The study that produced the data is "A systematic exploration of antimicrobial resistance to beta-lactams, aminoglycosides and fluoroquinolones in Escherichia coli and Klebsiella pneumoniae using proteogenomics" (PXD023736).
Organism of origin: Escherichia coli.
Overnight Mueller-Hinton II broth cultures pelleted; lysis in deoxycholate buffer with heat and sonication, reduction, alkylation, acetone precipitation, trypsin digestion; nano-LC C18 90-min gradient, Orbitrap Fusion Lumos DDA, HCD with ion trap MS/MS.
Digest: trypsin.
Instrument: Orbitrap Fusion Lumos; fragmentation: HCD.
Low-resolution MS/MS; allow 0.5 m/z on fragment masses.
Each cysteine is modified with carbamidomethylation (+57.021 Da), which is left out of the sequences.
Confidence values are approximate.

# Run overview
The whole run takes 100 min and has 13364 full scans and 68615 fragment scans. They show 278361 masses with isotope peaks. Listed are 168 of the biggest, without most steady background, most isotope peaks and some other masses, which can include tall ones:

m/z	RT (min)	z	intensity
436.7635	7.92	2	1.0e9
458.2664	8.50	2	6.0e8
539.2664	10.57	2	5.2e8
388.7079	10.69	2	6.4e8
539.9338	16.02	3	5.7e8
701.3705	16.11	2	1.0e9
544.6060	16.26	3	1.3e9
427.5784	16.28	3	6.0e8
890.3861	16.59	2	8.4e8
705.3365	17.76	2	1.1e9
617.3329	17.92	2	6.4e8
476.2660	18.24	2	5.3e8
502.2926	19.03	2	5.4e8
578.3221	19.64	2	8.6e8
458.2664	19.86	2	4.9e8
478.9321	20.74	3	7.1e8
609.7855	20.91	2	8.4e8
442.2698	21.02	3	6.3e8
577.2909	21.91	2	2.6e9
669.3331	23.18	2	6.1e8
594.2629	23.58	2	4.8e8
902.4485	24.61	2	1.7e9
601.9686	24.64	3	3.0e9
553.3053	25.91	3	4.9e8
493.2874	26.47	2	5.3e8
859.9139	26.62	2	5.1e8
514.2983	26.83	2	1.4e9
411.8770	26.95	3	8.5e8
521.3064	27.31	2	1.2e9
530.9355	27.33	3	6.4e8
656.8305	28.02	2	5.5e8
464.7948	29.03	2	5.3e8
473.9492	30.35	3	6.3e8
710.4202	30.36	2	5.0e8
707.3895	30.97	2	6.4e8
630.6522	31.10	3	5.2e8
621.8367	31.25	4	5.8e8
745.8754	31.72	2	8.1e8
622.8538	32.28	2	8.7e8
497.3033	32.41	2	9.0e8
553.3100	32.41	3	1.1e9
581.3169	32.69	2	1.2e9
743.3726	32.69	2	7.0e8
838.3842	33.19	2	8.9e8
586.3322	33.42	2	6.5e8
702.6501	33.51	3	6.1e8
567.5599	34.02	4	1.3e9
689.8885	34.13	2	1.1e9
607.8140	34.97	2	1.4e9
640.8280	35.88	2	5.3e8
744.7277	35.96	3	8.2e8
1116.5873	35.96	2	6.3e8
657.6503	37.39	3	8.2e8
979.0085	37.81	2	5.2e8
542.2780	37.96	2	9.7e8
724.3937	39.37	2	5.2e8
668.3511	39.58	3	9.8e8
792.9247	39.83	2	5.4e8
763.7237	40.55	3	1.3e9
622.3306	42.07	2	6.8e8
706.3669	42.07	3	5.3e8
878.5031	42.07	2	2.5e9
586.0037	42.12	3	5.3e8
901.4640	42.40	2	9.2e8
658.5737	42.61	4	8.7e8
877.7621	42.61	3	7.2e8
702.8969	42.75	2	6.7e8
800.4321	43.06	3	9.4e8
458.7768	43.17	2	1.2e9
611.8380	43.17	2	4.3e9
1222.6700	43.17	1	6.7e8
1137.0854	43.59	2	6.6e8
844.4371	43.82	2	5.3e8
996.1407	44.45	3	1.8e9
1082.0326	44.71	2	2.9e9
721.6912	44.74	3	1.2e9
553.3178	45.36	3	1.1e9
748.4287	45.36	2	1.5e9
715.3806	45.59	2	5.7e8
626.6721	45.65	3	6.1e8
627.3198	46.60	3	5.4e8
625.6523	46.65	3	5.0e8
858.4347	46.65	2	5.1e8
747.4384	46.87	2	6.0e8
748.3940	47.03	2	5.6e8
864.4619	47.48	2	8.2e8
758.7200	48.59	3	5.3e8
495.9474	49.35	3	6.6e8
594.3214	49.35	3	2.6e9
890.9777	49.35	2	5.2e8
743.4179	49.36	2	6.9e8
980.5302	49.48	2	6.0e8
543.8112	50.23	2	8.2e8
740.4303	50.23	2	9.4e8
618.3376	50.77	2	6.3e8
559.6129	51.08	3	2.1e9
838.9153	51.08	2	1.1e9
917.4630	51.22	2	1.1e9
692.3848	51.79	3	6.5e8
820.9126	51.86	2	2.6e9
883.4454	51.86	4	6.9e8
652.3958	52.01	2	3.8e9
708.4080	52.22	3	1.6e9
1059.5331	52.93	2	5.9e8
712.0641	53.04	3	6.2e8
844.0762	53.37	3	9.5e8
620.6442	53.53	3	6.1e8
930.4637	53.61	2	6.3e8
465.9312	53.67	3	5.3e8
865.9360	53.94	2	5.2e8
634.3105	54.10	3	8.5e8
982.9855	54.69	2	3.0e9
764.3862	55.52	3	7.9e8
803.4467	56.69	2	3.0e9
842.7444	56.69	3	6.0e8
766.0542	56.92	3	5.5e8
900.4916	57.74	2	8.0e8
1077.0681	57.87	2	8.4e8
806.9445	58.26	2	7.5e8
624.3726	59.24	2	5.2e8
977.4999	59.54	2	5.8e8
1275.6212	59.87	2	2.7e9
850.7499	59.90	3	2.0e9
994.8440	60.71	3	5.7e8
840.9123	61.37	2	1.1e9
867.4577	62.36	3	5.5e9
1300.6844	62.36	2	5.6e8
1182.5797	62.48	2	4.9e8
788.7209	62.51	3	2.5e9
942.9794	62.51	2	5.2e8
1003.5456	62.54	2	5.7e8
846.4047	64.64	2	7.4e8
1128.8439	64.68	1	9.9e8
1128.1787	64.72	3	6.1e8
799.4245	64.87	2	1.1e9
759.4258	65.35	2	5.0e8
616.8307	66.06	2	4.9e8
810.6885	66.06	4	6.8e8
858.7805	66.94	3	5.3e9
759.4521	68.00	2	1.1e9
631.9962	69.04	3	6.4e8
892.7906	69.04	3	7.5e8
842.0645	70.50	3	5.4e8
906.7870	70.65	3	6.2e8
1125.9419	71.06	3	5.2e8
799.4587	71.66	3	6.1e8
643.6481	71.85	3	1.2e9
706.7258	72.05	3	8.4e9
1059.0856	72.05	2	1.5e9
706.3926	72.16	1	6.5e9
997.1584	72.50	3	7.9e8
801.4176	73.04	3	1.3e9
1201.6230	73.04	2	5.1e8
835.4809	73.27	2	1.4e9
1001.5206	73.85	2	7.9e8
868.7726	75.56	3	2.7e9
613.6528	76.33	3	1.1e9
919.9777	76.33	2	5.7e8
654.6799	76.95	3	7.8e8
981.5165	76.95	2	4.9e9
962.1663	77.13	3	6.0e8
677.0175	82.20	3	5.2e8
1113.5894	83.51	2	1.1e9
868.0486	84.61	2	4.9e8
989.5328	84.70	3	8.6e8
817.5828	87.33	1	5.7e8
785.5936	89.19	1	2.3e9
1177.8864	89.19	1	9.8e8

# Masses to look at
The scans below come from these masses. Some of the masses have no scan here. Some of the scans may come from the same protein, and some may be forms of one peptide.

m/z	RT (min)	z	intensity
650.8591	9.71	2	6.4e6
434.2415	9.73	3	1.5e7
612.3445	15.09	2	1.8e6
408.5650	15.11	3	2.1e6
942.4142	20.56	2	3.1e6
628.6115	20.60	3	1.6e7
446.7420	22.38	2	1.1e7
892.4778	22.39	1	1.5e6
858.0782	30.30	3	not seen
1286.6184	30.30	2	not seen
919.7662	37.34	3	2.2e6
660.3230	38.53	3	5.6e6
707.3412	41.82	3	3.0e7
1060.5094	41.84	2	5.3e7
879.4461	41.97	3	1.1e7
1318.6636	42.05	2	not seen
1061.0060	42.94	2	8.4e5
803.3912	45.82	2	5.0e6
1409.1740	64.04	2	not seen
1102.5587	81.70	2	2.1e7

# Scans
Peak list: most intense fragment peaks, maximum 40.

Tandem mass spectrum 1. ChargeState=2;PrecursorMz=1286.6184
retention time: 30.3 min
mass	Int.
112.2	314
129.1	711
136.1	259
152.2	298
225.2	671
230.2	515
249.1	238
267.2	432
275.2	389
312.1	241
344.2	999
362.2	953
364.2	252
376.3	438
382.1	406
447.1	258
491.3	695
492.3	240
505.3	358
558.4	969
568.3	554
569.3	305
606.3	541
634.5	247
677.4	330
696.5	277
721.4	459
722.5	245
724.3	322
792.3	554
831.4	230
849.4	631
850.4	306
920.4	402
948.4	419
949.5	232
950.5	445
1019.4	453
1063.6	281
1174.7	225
Potential peptides:
1. SHHEDADGVALTFELTQSEETKK, probability 99%
From: Putative glucose-6-phosphate 1-epimerase (yeaD, P39173)
Peak identities: b3-18 at 344.2; b3 at 362.2; y1-18 at 129.1; b4 at 491.3; b2 at 225.2; b8 or y7 at 849.4; b7 at 792.3; b5 at 606.3; y6 at 721.4; b10 at 1019.4; y8 at 950.5; y3 at 376.3; b9 at 948.4; a9 at 920.4; y2 at 275.2; y4 at 505.3; b6 at 677.4; y9 at 1063.6; y5 at 634.5; y6 13C at 722.5; b4 13C at 492.3; b9 13C at 949.5; b8-18 at 831.4; y21^2 or y10-18 at 1174.7

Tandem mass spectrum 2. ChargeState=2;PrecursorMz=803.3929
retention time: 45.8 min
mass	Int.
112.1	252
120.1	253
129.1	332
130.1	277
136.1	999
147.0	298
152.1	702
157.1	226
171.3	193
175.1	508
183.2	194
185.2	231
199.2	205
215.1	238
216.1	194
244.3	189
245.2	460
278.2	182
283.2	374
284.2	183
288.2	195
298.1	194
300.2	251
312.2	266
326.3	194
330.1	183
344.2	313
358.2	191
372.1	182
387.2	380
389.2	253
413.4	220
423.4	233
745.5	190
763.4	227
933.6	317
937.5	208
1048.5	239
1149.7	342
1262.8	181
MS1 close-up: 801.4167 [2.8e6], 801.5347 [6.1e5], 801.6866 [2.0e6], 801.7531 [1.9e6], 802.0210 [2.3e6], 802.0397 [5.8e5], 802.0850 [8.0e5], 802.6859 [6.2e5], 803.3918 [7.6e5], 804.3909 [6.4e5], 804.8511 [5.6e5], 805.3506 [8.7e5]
Potential peptides:
1. EDVLTDGIQTFPDR, probability 99%
From: Putative glucose-6-phosphate 1-epimerase (yeaD, P39173) (or a close relative)
Peak identities: y1 at 175.1; b2 at 245.2; y3 at 387.2; y10 at 1149.7; y8 at 933.6; b3 at 344.2; imm F at 120.1; y9 at 1048.5; y6 at 763.4; y1-18 at 157.1; y6-18 at 745.5; y11 at 1262.8

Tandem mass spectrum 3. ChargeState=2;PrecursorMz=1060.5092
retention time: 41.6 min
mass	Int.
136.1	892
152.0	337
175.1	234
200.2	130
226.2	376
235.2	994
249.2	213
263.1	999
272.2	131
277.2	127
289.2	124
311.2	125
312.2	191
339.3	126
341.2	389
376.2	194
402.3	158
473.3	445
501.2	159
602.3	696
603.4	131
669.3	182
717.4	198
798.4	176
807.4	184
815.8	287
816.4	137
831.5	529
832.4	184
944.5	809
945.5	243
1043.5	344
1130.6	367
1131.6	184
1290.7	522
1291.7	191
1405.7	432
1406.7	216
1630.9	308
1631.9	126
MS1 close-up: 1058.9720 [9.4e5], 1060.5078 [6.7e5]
Potential peptides:
1. VYLNPQDCSVINDEALNR, probability 99%
From: Putative glucose-6-phosphate 1-epimerase (yeaD, P39173)
Peak identities: b2 at 263.1; a2 at 235.2; imm Y at 136.1; y8 at 944.5; y5 at 602.3; y7 at 831.5; y11 at 1290.7; y4 at 473.3; y12 at 1405.7; y10 at 1130.6; y9 at 1043.5; y14 at 1630.9; y8 13C at 945.5; y1 at 175.1; y12 13C at 1406.7; y6 at 717.4; b3 at 376.2; y11 13C at 1291.7; y10 13C at 1131.6; y7 13C at 832.4; y3 at 402.3; y5 13C at 603.4; y2-17 at 272.2; y14 13C at 1631.9; y2 at 289.2

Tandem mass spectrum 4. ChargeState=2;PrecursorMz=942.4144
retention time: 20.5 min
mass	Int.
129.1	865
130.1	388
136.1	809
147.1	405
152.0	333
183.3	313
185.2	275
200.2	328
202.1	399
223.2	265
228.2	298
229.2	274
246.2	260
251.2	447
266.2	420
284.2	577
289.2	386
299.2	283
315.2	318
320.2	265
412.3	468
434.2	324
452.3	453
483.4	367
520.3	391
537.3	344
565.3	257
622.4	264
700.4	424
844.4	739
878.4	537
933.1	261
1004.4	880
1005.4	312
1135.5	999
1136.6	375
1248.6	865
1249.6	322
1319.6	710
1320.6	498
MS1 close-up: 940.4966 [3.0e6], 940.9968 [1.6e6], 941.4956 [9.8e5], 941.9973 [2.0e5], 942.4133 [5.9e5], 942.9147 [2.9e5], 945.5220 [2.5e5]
Potential peptides:
1. YSSNIALMCGSGCAGAHK, probability 99%
From: Pyruvate dehydrogenase [ubiquinone] (poxB, P07003)
Peak identities: y11 at 1135.5; y10 at 1004.4; y1-18 at 129.1; y12 at 1248.6; y9 at 844.4; y13 at 1319.6; y2 at 284.2; y13 13C at 1320.6; y4 at 412.3; b4 at 452.3; b2 at 251.2; y7 at 700.4; y2-18 at 266.2; y1 at 147.1; y11 13C at 1136.6; y5 at 483.4; a5 at 537.3; b4-18 at 434.2; y12 13C at 1249.6; y10 13C at 1005.4; a2 at 223.2; b3-18 at 320.2; b5 at 565.3

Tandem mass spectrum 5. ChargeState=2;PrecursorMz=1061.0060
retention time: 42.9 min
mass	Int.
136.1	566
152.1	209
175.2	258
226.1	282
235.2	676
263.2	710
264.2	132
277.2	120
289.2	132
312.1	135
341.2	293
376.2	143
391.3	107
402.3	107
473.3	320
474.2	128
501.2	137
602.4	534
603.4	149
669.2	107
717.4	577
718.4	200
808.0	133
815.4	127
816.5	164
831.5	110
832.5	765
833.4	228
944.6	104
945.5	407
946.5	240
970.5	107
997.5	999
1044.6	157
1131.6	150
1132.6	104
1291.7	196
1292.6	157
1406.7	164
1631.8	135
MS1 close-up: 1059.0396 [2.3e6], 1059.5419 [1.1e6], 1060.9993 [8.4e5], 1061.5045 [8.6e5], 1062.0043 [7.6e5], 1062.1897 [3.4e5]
Relative to scan 3, the neutral mass is about 0.99 Da heavier. Recurring here: scan 3's b2, b3, y1, y2, y3, y4, y5 and y6.
Potential peptides:
1. VYLNPQDCSVIN[Deamidated]DEALNR, probability 95%
From: Putative glucose-6-phosphate 1-epimerase (yeaD, P39173)
Peak identities: y7 at 832.5; b2 at 263.2; a2 at 235.2; y6 at 717.4; imm Y at 136.1; y5 at 602.4; y8 at 945.5; y4 at 473.3; y1 at 175.2; y8 13C at 946.5; y7 13C at 833.4; y6 13C at 718.4; y11 at 1291.7; y14^2 at 816.5; y12 at 1406.7; y9 at 1044.6; y11 13C at 1292.6; y10 at 1131.6; y5 13C at 603.4; b3 at 376.2; y14 at 1631.8; y2 at 289.2; y4 13C at 474.2; y7-17 at 815.4; y3 at 402.3; y10 13C at 1132.6

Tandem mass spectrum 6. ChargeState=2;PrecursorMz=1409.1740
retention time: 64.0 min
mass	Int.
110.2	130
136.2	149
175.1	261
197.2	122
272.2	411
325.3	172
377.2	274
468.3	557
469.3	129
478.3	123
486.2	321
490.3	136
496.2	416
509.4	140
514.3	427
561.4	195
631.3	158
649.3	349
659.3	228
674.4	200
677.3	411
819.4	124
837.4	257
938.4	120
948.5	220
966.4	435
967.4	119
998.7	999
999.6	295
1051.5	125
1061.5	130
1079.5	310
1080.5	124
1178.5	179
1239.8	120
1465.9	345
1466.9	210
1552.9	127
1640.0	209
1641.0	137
Potential peptides:
1. ECSHYCELVSSPEQIPQVLAIAMR, probability 99%
From: Pyruvate dehydrogenase [ubiquinone] (poxB, P07003)
Peak identities: y9 at 998.7; b7 at 966.4; b4 at 514.3; b4-18 at 496.2; b2-18 at 272.2; b5 at 677.3; a5 at 649.3; y13 at 1465.9; a4 at 486.2; b8 at 1079.5; y9 13C at 999.6; y3 or b3 at 377.2; y1 at 175.1; b6 at 837.4; b5-18 at 659.3; b7-18 at 948.5; y13 13C at 1466.9; y15 at 1640.0; y6 at 674.4; y5 at 561.4; b9 at 1178.5; imm Y at 136.2; y15 13C at 1641.0; y4 at 490.3; imm H at 110.2; b8-18 at 1061.5; y14 at 1552.9; a8 at 1051.5; b6-18 at 819.4; b8 13C at 1080.5; y11 at 1239.8; a7 at 938.4; b7 13C at 967.4

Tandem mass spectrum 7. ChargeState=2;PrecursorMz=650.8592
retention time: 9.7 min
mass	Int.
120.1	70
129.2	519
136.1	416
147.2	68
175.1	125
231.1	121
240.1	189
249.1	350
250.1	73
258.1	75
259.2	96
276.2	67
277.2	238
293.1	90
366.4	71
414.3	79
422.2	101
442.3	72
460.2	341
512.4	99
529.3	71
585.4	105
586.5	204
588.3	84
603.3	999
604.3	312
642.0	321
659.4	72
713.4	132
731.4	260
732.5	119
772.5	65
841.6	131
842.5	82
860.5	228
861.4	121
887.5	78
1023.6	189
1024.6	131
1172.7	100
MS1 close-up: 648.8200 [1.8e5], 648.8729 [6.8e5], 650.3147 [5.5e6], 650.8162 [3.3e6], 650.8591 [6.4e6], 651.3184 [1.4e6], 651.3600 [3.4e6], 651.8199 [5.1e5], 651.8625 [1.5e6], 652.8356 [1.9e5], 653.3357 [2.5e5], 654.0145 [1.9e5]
Potential peptides:
1. KGLDDLAKPSEK, probability 99%
From: Pyruvate dehydrogenase [ubiquinone] (poxB, P07003)
Peak identities: y1-18 at 129.2; y4 at 460.2; precursor-18^2 at 642.0; b7 at 713.4; b8 at 841.6; y11 at 1172.7; b5-17 at 512.4; y2-17 at 259.2; y5 at 588.3; b8 13C at 842.5; b4 at 414.3; y8 at 887.5; y2-18 at 258.1; y4-18 at 442.3; y6 at 659.4; b5 at 529.3; y1 at 147.2; y2 at 276.2; y7 at 772.5

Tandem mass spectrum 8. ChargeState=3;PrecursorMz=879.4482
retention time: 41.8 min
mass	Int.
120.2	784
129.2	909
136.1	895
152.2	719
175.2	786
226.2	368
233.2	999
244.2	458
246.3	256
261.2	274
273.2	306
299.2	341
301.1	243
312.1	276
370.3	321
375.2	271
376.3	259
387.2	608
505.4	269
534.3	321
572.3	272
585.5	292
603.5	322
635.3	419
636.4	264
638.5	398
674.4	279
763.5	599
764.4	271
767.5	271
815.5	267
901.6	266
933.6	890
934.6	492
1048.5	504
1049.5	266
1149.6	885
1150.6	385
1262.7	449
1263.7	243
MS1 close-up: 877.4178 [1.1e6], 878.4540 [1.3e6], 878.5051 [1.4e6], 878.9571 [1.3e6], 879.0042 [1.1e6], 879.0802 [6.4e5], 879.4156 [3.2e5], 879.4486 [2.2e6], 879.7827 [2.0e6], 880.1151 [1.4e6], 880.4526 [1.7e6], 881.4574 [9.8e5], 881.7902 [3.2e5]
Against scan 2, the neutral mass is about 1030.55 Da heavier. Recurring here: scan 2's y1, y3, y6, y8, y9, y10 and y11.
Potential peptides:
1. FIDKVNDAKEDVLTDGIQTFPDR, probability 99%
From: Putative glucose-6-phosphate 1-epimerase (yeaD, P39173) (or a close relative)
Peak identities: a2 at 233.2; y8 at 933.6; y10 at 1149.6; y1 at 175.2; imm F at 120.2; y3 at 387.2; y6 at 763.5; y9 at 1048.5; y8 13C at 934.6; y11 at 1262.7; y5 at 635.3; b11^2 at 638.5; y10 13C at 1150.6; b5 at 603.5; y3-17 at 370.3; y4 at 534.3; y2-17 at 273.2; b5-18 at 585.5; b2 at 261.2; y6 13C at 764.4; b7-17 or b22-18^3 at 815.5; y9 13C at 1049.5; y11 13C at 1263.7

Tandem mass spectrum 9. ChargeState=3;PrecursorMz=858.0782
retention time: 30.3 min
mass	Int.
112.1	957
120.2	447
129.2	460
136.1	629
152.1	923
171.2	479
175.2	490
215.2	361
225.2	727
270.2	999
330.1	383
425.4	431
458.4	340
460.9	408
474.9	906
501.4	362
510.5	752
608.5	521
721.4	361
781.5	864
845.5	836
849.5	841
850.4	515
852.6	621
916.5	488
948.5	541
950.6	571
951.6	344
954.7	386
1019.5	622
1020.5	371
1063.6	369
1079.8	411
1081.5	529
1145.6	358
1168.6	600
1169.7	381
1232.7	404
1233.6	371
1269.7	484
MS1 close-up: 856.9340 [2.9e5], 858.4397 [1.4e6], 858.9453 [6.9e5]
The same neutral mass as scan 1, in a different charge state and at about the same time. Shared peaks include scan 1's b2, b9, b10, y6, y8 and y9.
Potential peptides:
1. SHHEDADGVALTFELTQSEETKK, probability 90%
From: Putative glucose-6-phosphate 1-epimerase (yeaD, P39173)
Peak identities: b9^2 at 474.9; y7 at 849.5; b10^2 at 510.5; b2 at 225.2; b10 at 1019.5; y8 at 950.6; b9 at 948.5; y7 13C at 850.4; y1-18 at 129.2; imm F at 120.2; b8^2 or y7^2 at 425.4; b10 13C at 1020.5; y9 at 1063.6; y6 at 721.4; y8 13C at 951.6

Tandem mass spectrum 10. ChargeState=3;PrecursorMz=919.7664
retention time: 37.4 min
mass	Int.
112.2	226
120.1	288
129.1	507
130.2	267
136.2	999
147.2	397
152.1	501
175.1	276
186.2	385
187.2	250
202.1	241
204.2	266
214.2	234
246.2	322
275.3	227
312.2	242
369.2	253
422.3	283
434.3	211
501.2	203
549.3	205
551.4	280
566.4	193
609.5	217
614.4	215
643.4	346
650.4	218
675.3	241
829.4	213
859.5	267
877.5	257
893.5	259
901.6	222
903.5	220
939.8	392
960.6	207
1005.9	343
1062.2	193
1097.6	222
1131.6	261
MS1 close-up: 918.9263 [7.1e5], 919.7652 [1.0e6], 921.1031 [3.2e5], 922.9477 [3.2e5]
Potential peptides:
1. YSSNIALMCGSGCAGAHKELVEFAGK, probability 90%
From: Pyruvate dehydrogenase [ubiquinone] (poxB, P07003)
Peak identities: imm Y at 136.2; y1-18 at 129.1; y1 at 147.2; y18^2 at 939.8; y2-18 at 186.2; y12^2 at 643.4; imm F at 120.1; y4 at 422.3; y5 at 551.4; y17^2 at 859.5; y2 at 204.2; y3 at 275.3; y6 at 650.4; b4-18 at 434.3

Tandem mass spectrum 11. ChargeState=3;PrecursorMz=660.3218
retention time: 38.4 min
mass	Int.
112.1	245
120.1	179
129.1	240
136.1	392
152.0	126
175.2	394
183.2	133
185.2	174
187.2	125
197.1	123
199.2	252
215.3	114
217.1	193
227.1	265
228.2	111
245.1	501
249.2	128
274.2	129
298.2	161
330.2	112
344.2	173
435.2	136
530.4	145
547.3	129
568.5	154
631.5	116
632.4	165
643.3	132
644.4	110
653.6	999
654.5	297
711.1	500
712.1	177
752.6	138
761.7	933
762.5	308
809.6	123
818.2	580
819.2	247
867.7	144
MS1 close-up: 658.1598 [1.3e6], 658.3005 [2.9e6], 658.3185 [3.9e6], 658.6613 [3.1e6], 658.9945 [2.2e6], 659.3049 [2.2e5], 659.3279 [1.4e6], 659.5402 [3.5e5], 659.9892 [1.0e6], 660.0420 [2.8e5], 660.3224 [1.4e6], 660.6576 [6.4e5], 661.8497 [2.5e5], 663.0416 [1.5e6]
Potential peptides:
1. EDVLTDGIQTFPDRTDR picked at isotope +1, probability 95%
From: Putative glucose-6-phosphate 1-epimerase (yeaD, P39173) (or a close relative)
Peak identities: y11^2 at 653.6; y13^2 at 761.7; y14^2 at 818.2; b2 at 245.1; y12^2 at 711.1; y1 at 175.2; b2-18 at 227.1; a2 at 217.1; imm F at 120.1; b3 at 344.2; y9^2 at 568.5; y4-17 or a5 at 530.4; y15^2 at 867.7; y13-18^2 at 752.6; y4^2 at 274.2; y4 at 547.3

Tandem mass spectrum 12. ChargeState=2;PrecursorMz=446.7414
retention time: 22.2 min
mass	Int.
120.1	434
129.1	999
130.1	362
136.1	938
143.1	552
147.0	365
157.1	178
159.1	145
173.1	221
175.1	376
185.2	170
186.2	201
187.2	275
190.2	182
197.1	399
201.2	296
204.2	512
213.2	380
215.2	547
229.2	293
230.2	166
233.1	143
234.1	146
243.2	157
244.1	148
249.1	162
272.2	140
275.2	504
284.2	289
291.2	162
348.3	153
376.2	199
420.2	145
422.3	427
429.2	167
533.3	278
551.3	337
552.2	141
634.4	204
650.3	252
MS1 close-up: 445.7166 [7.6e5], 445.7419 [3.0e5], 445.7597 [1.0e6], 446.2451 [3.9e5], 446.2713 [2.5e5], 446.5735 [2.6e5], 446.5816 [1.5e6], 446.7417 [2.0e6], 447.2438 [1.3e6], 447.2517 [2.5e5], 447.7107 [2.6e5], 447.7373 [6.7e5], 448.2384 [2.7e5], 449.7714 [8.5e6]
Relative to scan 10, this peptide measures about 1864.81 Da lighter. Recurring here: scan 10's y1, y2, y3, y4, y5 and y6.
Potential peptides:
1. ELVEFAGK, probability 99%
From: Pyruvate dehydrogenase [ubiquinone] (poxB, P07003)
Peak identities: y1-18 at 129.1; a2 at 215.2; y2 at 204.2; y3 at 275.2; imm F at 120.1; y4 at 422.3; y1 at 147.0; y5 at 551.3; y5-18 at 533.3; y6 at 650.3; y2-18 at 186.2; b2 at 243.2; y5 13C at 552.2

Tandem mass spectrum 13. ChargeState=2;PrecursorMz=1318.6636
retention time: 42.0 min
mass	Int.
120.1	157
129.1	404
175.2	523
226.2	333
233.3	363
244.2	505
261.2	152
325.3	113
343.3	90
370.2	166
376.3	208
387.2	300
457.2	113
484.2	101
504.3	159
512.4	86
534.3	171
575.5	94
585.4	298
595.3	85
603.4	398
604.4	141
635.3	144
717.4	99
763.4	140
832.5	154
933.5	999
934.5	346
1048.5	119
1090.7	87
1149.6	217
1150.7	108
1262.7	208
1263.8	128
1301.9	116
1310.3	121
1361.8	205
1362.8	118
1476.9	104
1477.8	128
The same neutral mass as scan 8, in a different charge state and at about the same time. Recurring here: scan 8's y3, y4, y5, y6, y8, y9, y10 and y11.
Potential peptides:
1. FIDKVNDAKEDVLTDGIQTFPDR, probability 99%
From: Putative glucose-6-phosphate 1-epimerase (yeaD, P39173) (or a close relative)
Peak identities: y8 at 933.5; y1 at 175.2; b5 at 603.4; a2 at 233.3; y8 13C at 934.5; y3 at 387.2; b5-18 at 585.4; y10 at 1149.6; b3 at 376.3; y11 at 1262.7; y12 at 1361.8; y4 at 534.3; y3-17 at 370.2; b4 at 504.3; b7 at 832.5; b2 at 261.2; y5 at 635.3; b5 13C at 604.4; y6 at 763.4; y11 13C at 1263.8; y9 at 1048.5; y12 13C at 1362.8; y10 13C at 1150.7; y13 at 1476.9; b6 at 717.4

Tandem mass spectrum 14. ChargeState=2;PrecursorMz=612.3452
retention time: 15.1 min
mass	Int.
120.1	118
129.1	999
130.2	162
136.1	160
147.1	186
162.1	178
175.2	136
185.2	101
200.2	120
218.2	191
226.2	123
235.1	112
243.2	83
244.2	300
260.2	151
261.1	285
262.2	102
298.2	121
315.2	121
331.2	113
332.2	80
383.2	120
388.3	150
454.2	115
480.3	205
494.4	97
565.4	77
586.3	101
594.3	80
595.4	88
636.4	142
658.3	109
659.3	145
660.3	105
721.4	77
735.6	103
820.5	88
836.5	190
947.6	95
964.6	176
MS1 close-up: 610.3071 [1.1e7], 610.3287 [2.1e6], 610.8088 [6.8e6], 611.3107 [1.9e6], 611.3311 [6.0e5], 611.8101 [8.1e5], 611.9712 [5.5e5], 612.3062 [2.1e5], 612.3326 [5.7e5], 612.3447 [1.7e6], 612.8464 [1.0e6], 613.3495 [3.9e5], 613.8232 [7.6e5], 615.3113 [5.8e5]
Potential peptides:
1. MKQTVAAYIAK, probability 99%
From: Pyruvate dehydrogenase [ubiquinone] (poxB, P07003)
Peak identities: y1-18 at 129.1; y2 at 218.2; y8 at 836.5; y1 at 147.1; y9 at 964.6; imm Y at 136.1; b2 at 260.2; b3 at 388.3; b6 at 659.3; y6 at 636.4; y2-18 at 200.2; y3 at 331.2; y7 at 735.6; y4 at 494.4; y9-17 at 947.6; b2-17 at 243.2; y5 at 565.4

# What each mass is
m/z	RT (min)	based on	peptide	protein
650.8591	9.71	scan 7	KGLDDLAKPSEK	poxB
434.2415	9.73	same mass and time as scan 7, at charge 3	KGLDDLAKPSEK	poxB
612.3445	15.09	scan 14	MKQTVAAYIAK	poxB
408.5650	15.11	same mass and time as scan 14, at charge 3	MKQTVAAYIAK	poxB
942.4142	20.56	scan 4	YSSNIALMCGSGCAGAHK	poxB
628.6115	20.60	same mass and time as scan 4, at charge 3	YSSNIALMCGSGCAGAHK	poxB
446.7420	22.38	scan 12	ELVEFAGK	poxB
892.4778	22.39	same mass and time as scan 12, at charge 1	ELVEFAGK	poxB
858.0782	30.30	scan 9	SHHEDADGVALTFELTQSEETKK	yeaD
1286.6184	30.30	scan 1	SHHEDADGVALTFELTQSEETKK	yeaD
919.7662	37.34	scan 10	YSSNIALMCGSGCAGAHKELVEFAGK	poxB
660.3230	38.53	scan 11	EDVLTDGIQTFPDRTDR picked at isotope +1	yeaD (or a close relative)
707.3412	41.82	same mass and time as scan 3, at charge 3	VYLNPQDCSVINDEALNR	yeaD
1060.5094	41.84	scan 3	VYLNPQDCSVINDEALNR	yeaD
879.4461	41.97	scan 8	FIDKVNDAKEDVLTDGIQTFPDR	yeaD (or a close relative)
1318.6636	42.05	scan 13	FIDKVNDAKEDVLTDGIQTFPDR	yeaD (or a close relative)
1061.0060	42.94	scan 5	VYLNPQDCSVIN[Deamidated]DEALNR	yeaD
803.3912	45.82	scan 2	EDVLTDGIQTFPDR	yeaD (or a close relative)
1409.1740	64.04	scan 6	ECSHYCELVSSPEQIPQVLAIAMR	poxB
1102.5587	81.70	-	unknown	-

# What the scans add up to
- Scans 1, 2, 3, 5, 8, 9, 11 and 13: 5 peptides of Putative glucose-6-phosphate 1-epimerase (yeaD, P39173). These scans cover residues 107-129 and 184-227 of its 294 residues. 3 of the peptides could also come from a close relative.
- Scans 4, 6, 7, 10, 12 and 14: 6 peptides of Pyruvate dehydrogenase [ubiquinone] (poxB, P07003). These scans cover residues 1-11, 123-146, 200-225 and 344-355 of its 572 residues.